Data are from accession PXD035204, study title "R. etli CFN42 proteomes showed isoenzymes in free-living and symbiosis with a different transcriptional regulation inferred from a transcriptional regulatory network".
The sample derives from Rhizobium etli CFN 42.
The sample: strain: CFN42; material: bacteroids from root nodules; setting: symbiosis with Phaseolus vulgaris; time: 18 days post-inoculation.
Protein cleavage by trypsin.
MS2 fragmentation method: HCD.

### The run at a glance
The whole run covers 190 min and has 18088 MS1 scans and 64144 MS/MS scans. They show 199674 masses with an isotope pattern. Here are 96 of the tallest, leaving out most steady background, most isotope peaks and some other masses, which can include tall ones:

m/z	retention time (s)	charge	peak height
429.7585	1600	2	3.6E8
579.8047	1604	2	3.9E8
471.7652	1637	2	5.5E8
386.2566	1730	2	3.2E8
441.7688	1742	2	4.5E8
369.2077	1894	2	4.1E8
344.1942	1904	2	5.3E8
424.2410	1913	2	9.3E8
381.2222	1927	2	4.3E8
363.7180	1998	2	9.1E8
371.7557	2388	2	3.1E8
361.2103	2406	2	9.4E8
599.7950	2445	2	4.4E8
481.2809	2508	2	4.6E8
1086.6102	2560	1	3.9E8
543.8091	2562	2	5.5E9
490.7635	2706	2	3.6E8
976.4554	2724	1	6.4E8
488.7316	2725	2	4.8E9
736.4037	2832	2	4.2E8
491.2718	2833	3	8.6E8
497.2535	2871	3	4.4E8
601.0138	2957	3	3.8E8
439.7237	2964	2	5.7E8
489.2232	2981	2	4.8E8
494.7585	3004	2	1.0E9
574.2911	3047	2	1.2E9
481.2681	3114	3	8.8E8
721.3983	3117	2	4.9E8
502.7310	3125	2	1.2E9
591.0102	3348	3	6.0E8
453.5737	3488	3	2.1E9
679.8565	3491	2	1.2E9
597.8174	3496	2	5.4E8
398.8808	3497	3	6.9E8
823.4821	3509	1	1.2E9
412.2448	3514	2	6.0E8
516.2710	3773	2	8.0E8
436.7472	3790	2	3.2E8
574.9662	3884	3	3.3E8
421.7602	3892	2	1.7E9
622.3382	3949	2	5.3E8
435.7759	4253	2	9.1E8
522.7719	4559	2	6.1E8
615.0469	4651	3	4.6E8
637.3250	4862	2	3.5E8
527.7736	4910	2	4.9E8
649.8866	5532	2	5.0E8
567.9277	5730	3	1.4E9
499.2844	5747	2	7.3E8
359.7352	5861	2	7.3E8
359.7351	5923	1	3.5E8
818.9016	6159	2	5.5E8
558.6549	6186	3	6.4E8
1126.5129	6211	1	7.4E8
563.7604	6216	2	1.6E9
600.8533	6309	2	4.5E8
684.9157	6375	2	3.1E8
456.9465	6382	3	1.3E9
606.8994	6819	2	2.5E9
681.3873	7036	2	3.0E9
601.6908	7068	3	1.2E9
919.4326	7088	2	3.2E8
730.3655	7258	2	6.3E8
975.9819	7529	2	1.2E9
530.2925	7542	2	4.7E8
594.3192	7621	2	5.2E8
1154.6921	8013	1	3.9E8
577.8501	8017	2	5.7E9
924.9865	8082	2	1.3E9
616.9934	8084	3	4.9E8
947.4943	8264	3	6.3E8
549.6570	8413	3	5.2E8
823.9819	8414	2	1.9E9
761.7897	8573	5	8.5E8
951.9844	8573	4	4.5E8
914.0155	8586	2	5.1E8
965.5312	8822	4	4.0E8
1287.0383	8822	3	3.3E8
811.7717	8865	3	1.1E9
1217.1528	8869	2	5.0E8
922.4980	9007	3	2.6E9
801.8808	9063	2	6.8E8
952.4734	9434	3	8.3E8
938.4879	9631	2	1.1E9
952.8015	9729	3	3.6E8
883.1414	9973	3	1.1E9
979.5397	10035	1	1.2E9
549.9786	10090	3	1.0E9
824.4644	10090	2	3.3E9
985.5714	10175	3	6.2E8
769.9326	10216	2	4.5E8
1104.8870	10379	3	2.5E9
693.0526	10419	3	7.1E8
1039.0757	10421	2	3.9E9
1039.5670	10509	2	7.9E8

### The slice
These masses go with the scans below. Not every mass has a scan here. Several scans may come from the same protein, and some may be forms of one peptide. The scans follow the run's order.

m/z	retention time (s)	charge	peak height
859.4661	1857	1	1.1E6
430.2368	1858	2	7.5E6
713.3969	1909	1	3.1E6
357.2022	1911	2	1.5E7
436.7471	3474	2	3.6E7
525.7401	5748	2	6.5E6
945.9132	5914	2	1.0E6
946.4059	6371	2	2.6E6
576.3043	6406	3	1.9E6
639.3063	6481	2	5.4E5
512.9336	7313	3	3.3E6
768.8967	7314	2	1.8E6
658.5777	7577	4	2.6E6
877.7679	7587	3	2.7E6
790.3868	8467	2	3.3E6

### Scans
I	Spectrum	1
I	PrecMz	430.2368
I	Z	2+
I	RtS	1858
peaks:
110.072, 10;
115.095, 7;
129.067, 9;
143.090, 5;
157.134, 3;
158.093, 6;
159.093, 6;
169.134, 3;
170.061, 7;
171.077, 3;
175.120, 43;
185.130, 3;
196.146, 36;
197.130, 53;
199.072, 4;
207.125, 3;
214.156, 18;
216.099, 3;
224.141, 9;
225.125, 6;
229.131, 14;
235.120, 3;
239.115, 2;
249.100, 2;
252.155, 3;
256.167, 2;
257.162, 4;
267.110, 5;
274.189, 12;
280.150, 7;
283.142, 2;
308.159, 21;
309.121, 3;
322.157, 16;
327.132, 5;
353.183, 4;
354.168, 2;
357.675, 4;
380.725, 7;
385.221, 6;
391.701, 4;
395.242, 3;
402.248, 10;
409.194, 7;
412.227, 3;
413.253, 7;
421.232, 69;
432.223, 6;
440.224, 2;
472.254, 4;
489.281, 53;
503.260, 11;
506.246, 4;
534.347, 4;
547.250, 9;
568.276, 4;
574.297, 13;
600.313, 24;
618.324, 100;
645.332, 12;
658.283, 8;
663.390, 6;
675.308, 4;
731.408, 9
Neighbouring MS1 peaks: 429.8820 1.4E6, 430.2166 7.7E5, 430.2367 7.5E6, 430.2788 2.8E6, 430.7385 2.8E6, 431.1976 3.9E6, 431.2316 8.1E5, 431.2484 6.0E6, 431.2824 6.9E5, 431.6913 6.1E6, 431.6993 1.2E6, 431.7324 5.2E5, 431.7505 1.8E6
Candidates:
1. QIESQVR | 99%
Peaks accounted for:
y1 175.120
y2 274.189
y3 402.248
y4 489.281
y5 618.324
y6 731.408
y1-NH3 158.093
y2-NH3 257.162
y3-NH3 385.221
y4-NH3 472.254
y5-H2O 600.313
b2-H2O 224.141
b2-NH3 225.125
b3-H2O 353.183
b3-NH3 354.168
b5-H2O 568.276
a2 214.156
precursor-H2O++ 421.232
internal SQ 216.099

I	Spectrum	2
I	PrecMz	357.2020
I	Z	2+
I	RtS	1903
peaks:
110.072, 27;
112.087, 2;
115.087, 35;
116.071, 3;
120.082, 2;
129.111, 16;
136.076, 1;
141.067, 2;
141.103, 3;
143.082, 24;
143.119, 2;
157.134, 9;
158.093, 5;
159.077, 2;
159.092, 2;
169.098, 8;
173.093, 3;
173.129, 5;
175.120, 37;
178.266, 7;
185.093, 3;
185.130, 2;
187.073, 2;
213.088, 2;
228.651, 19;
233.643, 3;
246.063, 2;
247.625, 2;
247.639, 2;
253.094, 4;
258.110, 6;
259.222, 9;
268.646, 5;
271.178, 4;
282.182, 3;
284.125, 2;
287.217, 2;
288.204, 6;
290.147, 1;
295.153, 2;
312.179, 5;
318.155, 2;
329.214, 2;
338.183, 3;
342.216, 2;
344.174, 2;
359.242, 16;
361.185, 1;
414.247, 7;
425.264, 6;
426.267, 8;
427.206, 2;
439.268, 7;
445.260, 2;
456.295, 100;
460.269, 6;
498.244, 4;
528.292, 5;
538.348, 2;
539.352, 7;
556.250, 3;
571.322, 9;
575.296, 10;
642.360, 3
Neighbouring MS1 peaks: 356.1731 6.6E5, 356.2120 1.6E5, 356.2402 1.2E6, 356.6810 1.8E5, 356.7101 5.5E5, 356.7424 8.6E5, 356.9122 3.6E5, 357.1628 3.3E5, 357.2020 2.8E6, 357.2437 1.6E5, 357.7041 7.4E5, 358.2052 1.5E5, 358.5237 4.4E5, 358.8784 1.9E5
Candidates:
1. AADPAIR | 99%
Peaks accounted for:
y1 175.120
y2 288.204
y3 359.242
y4 456.295
y4++ 228.651
y5 571.322
y6 642.360
b2 143.082
b3 258.110
y1-NH3 158.093
y2-NH3 271.178
y3-NH3 342.216
y4-NH3 439.268
a2 115.087
internal PA-CO 141.103
internal AI-CO 157.134
internal AD-CO 159.077
internal PA 169.098
internal DP-CO 185.093
internal AI 185.130
internal AD 187.073
internal DP 213.088
internal PAI 282.182
internal ADP 284.125
immonium R-NH3 112.087

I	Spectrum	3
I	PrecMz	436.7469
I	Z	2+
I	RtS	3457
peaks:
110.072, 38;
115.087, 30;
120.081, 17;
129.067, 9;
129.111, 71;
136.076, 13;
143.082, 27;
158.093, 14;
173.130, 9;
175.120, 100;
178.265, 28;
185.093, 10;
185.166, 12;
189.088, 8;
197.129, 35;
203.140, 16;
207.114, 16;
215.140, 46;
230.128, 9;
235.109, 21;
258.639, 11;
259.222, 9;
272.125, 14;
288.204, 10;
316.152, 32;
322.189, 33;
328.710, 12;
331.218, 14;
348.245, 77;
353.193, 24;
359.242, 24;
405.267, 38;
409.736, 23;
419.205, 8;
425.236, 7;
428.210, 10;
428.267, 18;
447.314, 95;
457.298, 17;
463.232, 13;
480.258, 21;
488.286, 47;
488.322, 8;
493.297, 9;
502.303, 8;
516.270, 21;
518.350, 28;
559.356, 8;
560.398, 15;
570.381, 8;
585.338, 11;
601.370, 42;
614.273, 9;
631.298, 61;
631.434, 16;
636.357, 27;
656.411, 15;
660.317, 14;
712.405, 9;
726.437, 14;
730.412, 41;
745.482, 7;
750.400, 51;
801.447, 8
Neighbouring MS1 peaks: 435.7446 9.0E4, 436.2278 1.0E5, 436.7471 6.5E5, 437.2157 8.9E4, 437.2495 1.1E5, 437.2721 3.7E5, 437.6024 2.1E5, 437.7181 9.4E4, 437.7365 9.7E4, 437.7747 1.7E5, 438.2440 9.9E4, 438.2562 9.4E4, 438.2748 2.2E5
Candidates:
1. AAEIEALR | 99%
Peaks accounted for:
y1 175.120
y2 288.204
y3 359.242
y4 488.286
y5 601.370
y6 730.412
y7 801.447
b2 143.082
b3 272.125
y1-NH3 158.093
y6-H2O 712.405
a2 115.087

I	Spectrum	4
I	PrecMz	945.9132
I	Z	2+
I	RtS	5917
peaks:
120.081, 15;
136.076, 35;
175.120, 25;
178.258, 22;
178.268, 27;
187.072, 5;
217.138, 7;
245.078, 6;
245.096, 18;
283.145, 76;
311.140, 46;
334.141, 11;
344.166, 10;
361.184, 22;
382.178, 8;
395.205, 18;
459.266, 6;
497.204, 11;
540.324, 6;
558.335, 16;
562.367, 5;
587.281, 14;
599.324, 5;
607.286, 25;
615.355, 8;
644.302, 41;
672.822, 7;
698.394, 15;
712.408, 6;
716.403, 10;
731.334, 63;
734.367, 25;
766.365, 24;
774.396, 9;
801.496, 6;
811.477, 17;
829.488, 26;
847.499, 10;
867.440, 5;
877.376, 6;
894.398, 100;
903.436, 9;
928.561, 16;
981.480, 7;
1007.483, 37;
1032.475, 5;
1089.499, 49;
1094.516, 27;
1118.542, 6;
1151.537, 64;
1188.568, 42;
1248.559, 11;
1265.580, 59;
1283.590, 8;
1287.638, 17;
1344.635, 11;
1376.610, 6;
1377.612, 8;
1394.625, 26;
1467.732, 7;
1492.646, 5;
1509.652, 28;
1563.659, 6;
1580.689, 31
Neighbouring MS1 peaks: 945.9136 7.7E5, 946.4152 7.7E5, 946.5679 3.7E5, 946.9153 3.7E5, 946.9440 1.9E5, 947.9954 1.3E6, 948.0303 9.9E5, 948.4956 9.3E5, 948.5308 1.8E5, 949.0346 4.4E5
Candidates:
1. YFADENGSIYSGPEGER | 99%
Peaks accounted for:
y1 175.120
y3 361.184
y5 587.281
y6 644.302
y7 731.334
y8 894.398
y9 1007.483
y10 1094.516
y11 1151.537
y12 1265.580
y13 1394.625
y14 1509.652
y15 1580.689
b2 311.140
b3 382.178
b4 497.204
y8-NH3 877.376
y12-NH3 1248.559
y13-H2O 1376.610
y15-NH3 1563.659
a2 283.145
internal AD 187.072
internal DE 245.078
internal FAD 334.141
immonium F 120.081
immonium Y 136.076
y13-H2O isotope 1377.612
Likely interfering peptide: VTTEDPEHNFIPDYGR (2+, m/z 945.44): y3 395.205, y5 607.286, y7 867.440, y8 981.480, y9 1118.542, b11 1283.590, y11 1344.635

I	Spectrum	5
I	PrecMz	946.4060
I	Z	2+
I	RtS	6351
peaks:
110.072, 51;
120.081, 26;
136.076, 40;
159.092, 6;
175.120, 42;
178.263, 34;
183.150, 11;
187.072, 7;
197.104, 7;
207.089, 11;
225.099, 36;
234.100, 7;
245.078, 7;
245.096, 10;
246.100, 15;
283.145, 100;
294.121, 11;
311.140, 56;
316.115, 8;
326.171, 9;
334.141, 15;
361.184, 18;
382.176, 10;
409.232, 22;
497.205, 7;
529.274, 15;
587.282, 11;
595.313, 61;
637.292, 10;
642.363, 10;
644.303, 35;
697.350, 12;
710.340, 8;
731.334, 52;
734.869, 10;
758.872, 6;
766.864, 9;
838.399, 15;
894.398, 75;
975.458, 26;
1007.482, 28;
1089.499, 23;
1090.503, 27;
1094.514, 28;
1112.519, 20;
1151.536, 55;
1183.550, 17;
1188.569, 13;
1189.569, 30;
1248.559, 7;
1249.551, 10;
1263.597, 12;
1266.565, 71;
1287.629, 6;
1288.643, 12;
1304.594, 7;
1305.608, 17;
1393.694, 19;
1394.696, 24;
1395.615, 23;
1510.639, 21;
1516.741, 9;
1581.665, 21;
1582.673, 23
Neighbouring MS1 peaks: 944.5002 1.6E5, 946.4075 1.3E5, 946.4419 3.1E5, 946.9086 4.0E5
Against scan 4, the neutral mass is about 0.99 Da heavier. The peaks in common include that scan's y3, y5, y6, y7, y8, y9, y10 and y11. Moved by the same mass: that scan's y12 to 1266.565, y13 to 1395.615, y14 to 1510.639, y15 to 1581.665.
Candidates:
1. YFADEN[Deamidated]GSIYSGPEGER | 99%
Peaks accounted for:
y1 175.120
y3 361.184
y5 587.282
y6 644.303
y7 731.334
y8 894.398
y9 1007.482
y10 1094.514
y11 1151.536
y12 1266.565
y13 1395.615
y14 1510.639
y15 1581.665
b2 311.140
b3 382.176
b4 497.205
y12-H2O 1248.559
a2 283.145
internal AD 187.072
internal DE 245.078
internal ADE 316.115
internal FAD 334.141
immonium F 120.081
immonium Y 136.076
y15 isotope 1582.673

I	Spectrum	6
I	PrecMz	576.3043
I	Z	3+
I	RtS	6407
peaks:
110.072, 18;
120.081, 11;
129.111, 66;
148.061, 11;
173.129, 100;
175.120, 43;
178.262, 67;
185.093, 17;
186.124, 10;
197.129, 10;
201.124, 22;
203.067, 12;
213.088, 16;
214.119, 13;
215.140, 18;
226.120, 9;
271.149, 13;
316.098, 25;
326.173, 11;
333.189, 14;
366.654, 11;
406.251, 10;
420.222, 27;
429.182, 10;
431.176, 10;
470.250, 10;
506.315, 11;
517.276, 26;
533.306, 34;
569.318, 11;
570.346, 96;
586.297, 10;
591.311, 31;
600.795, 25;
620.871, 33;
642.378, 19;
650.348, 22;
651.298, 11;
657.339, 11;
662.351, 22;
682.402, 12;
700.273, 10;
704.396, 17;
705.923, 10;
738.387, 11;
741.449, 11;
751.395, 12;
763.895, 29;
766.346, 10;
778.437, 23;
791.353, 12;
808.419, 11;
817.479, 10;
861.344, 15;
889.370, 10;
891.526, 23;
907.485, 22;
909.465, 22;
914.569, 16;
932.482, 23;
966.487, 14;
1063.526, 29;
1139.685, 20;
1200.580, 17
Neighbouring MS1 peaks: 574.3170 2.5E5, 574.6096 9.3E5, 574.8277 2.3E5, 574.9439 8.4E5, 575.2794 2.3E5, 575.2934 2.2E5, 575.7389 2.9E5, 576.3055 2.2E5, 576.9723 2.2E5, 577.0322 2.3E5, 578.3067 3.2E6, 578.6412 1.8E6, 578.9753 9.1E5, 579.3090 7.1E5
Candidates:
1. SINVIHMGNVELTSGR | 98%
Peaks accounted for:
y1 175.120
y4 420.222
y5 533.306
y6 662.351
y9 932.482
y10 1063.526
y11 1200.580
y11++ 600.795
y12++ 657.339
y14++ 763.895
b2 201.124
b9 966.487
a2 173.129
immonium H 110.072

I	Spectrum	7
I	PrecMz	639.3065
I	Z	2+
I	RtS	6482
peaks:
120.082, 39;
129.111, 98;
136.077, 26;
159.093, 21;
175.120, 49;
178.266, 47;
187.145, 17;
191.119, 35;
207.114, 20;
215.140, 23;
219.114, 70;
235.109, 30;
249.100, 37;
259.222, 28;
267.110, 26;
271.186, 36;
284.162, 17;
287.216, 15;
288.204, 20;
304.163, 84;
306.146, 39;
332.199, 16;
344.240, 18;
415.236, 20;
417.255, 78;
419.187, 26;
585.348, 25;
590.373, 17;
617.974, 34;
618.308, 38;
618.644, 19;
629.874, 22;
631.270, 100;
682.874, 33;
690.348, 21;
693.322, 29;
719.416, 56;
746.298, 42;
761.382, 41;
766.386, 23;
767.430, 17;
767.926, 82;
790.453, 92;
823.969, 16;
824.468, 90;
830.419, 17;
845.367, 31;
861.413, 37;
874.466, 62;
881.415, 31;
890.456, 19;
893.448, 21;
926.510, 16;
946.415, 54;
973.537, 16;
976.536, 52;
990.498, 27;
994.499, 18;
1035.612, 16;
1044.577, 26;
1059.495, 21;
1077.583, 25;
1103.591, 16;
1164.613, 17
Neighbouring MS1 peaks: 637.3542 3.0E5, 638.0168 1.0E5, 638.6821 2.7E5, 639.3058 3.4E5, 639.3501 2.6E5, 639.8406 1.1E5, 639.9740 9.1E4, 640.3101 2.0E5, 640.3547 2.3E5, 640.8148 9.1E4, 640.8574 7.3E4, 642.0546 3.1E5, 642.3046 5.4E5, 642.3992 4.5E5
Candidates:
1. FALTVDPDN[Deamidated]ER | 99%
Peaks accounted for:
y1 175.120
y2 304.163
y3 419.187
y5 631.270
y6 746.298
y7 845.367
y8 946.415
y9 1059.495
b2 219.114
b3 332.199
b4-H2O 415.236
a2 191.119
immonium F 120.082

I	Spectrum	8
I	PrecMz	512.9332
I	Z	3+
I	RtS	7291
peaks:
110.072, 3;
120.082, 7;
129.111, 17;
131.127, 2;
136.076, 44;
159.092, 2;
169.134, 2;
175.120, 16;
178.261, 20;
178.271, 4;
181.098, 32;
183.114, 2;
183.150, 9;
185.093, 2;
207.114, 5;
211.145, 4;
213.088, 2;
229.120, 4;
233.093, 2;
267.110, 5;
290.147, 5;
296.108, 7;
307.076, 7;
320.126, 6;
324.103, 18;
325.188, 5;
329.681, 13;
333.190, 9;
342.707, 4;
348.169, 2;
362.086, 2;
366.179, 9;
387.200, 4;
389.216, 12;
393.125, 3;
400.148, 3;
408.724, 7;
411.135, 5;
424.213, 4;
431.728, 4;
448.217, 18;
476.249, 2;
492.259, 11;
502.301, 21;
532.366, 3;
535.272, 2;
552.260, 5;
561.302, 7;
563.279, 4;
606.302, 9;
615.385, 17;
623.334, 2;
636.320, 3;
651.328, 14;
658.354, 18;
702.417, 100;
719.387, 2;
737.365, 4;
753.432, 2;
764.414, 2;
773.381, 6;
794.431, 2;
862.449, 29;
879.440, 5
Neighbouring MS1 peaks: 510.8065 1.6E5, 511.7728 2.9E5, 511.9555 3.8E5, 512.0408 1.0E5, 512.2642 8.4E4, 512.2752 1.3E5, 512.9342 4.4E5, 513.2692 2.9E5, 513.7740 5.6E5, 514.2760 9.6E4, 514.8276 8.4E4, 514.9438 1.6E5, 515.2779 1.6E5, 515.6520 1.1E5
Candidates:
1. EHVWVIDPIDGTR | 99%
Peaks accounted for:
y1 175.120
y3 333.190
y4 448.217
y5 561.302
y6 658.354
y6++ 329.681
y7 773.381
b2 267.110
b3 366.179
b4 552.260
b5 651.328
b6 764.414
b7 879.440
b3-H2O 348.169
a5 623.334
immonium H 110.072
immonium W 159.092

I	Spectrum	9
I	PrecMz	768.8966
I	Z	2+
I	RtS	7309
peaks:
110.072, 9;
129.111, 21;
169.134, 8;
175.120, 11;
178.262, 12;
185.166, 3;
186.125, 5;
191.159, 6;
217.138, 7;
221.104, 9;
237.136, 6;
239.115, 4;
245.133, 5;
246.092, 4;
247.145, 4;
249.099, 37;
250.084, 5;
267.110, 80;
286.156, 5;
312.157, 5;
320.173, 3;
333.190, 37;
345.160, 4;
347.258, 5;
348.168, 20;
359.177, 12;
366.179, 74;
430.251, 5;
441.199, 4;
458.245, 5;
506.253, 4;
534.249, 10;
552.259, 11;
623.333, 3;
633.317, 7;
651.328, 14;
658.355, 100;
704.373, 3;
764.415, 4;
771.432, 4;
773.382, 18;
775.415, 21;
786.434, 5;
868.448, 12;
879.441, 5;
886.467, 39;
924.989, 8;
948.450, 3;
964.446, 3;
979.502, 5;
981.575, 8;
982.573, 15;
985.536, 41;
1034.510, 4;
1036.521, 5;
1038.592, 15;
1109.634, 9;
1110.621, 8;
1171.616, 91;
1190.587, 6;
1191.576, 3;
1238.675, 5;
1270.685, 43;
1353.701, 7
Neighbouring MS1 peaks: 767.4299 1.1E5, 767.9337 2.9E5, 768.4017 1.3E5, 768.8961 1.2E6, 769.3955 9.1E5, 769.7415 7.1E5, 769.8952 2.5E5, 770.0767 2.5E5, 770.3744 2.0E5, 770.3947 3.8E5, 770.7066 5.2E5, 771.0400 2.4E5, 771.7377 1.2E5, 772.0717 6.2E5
The same neutral mass as scan 8, at another charge and at about the same time. The peaks in common include that scan's b4, b5, b6, b7, y1, y3, y6 and y7.
Candidates:
1. EHVWVIDPIDGTR | 99%
Peaks accounted for:
y1 175.120
y3 333.190
y6 658.355
y7 773.382
y8 886.467
y9 985.536
y10 1171.616
y11 1270.685
y12++ 704.373
b2 267.110
b3 366.179
b4 552.259
b5 651.328
b6 764.415
b7 879.441
b2-H2O 249.099
b3-H2O 348.168
b4-H2O 534.249
b5-H2O 633.317
a2 239.115
a5 623.333
internal HV 237.136
internal VW 286.156
internal DPID 441.199
immonium H 110.072

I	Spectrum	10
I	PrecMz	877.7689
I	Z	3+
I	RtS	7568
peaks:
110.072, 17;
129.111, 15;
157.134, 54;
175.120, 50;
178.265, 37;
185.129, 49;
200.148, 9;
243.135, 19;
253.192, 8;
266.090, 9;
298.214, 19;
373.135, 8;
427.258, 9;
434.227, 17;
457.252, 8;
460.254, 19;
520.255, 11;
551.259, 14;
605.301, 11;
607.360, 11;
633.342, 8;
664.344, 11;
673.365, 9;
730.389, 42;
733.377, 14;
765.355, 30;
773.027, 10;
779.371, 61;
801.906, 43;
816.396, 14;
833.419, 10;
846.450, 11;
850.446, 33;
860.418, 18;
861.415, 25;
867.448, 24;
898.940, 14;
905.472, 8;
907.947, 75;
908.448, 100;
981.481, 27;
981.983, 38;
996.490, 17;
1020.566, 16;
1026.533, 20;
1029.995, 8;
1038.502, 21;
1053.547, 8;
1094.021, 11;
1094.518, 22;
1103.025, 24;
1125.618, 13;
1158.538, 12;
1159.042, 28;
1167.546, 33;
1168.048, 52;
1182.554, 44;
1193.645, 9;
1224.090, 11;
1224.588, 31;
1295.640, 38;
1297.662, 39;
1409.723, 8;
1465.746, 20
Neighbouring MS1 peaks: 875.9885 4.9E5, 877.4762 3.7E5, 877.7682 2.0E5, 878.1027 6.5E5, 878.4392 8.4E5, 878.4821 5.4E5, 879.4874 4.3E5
Candidates:
1. ALIEENFPDHGILGEEHGNVGLDR | 99%
Peaks accounted for:
y1 175.120
y4 460.254
y6 673.365
y7 730.389
y8 867.448
y8++ 434.227
y9 996.490
y11 1182.554
y12 1295.640
y14 1465.746
y14++ 733.377
y15++ 801.906
y17++ 907.947
y18++ 981.481
y19++ 1038.502
y20++ 1103.025
y21++ 1167.546
y22++ 1224.090
y22+++ 816.396
b2 185.129
b3 298.214
b4 427.258
y17-H2O++ 898.940
y19-NH3++ 1029.995
y20-H2O++ 1094.021
y20-NH3++ 1094.518
y21-H2O++ 1158.538
y21-NH3++ 1159.042
a2 157.134
internal IE 243.135
internal EEN 373.135
internal PDHGI 520.255
internal PDHGIL 633.342
immonium H 110.072
y17++ isotope 908.448
y18++ isotope 981.983
y21++ isotope 1168.048
y22++ isotope 1224.588

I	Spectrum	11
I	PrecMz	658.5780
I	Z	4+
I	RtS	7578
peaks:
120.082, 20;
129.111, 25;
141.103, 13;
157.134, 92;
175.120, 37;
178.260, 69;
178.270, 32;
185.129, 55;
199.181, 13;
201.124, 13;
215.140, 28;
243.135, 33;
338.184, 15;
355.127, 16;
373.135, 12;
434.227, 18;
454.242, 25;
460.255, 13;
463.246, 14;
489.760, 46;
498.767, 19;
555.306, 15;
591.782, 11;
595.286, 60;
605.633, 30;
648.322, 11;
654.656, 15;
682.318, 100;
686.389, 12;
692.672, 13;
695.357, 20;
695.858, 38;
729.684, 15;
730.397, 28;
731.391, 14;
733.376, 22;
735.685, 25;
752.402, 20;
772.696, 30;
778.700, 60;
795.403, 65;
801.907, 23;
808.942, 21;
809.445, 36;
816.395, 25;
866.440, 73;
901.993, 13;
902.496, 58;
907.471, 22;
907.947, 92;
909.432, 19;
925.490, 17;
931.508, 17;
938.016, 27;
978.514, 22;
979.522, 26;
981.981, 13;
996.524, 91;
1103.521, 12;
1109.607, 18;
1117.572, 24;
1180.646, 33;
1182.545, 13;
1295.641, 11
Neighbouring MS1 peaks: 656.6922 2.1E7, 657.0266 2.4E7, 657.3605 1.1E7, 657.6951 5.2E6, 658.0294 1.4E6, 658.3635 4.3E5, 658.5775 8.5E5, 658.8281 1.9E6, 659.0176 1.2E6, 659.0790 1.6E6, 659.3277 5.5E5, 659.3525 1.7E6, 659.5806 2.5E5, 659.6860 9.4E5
The same neutral mass as scan 10, at another charge and at about the same time. Shared peaks include scan 10's y4, y8++, y11, y12, y14++, y15++, y17++ and y22+++.
Candidates:
1. ALIEENFPDHGILGEEHGNVGLDR | 99%
Peaks accounted for:
y1 175.120
y4 460.255
y8++ 434.227
y11 1182.545
y11++ 591.782
y12 1295.641
y12++ 648.322
y14++ 733.376
y15++ 801.907
y17++ 907.947
y17+++ 605.633
y18+++ 654.656
y19+++ 692.672
y20+++ 735.685
y21+++ 778.700
y22+++ 816.395
b2 185.129
y13-H2O++ 695.858
a2 157.134
internal EEN-H2O 355.127
internal EEN 373.135
immonium F 120.082

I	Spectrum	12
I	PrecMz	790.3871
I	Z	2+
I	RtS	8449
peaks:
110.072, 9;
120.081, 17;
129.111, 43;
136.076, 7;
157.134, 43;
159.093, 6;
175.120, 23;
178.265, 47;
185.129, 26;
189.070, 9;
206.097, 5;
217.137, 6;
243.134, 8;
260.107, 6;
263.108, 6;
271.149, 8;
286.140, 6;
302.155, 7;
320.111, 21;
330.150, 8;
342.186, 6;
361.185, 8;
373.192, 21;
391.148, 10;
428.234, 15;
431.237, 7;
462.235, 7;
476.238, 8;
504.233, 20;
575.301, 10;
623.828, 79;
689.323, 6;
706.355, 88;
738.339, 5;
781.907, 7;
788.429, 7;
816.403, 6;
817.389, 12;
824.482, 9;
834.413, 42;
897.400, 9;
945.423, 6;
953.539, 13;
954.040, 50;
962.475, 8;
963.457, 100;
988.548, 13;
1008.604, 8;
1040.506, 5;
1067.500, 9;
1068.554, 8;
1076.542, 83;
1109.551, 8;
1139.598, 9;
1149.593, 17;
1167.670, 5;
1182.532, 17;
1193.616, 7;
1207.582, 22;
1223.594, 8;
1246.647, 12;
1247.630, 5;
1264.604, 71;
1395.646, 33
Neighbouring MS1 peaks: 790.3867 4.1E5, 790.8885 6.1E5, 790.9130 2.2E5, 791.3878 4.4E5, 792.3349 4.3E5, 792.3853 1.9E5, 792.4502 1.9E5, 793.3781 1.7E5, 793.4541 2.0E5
Candidates:
1. AIMGMIEQPFTGER | 99%
Peaks accounted for:
y1 175.120
y3 361.185
y4 462.235
y6 706.355
y7 834.413
y8 963.457
y9 1076.542
y10 1207.582
y11 1264.604
y12 1395.646
b2 185.129
b4 373.192
b5 504.233
y6-NH3 689.323
y7-H2O 816.403
y7-NH3 817.389
a2 157.134
a5 476.238
internal MG 189.070
internal IE 243.134
internal IMG 302.155
internal MGM 320.111
immonium F 120.081

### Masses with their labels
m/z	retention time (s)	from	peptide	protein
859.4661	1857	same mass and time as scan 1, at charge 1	QIESQVR	Histidinol-phosphatase (Q2K4A7)
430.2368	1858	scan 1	QIESQVR	Histidinol-phosphatase (Q2K4A7)
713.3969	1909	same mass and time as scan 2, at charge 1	AADPAIR	gloB
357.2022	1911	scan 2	AADPAIR	gloB
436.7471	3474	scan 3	AAEIEALR	gloB
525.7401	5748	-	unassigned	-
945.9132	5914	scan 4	YFADENGSIYSGPEGER	Histidinol-phosphatase (Q2K4A7)
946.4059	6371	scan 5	YFADEN[Deamidated]GSIYSGPEGER	Histidinol-phosphatase (Q2K4A7)
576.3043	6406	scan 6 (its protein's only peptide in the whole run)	SINVIHMGNVELTSGR	Hypothetical conserved protein (Q2K3F4) (rests on one peptide)
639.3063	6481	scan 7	FALTVDPDN[Deamidated]ER	gloB
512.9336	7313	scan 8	EHVWVIDPIDGTR	Histidinol-phosphatase (Q2K4A7)
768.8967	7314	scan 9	EHVWVIDPIDGTR	Histidinol-phosphatase (Q2K4A7)
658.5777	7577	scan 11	ALIEENFPDHGILGEEHGNVGLDR	Histidinol-phosphatase (Q2K4A7)
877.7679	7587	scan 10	ALIEENFPDHGILGEEHGNVGLDR	Histidinol-phosphatase (Q2K4A7)
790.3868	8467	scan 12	AIMGMIEQPFTGER	Histidinol-phosphatase (Q2K4A7)

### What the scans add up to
- Scans 1, 4, 5, 8, 9, 10, 11 and 12: 5 peptides of Histidinol-phosphatase (RHE_CH03573, Q2K4A7). These scans cover residues 65-101, 122-152 and 185-191 of its 269 residues.
- Scans 2, 3 and 7: 3 peptides of Hydroxyacylglutathione hydrolase (gloB, Q2K3M6). These scans cover residues 181-191, 196-203 and 226-232 of its 256 residues.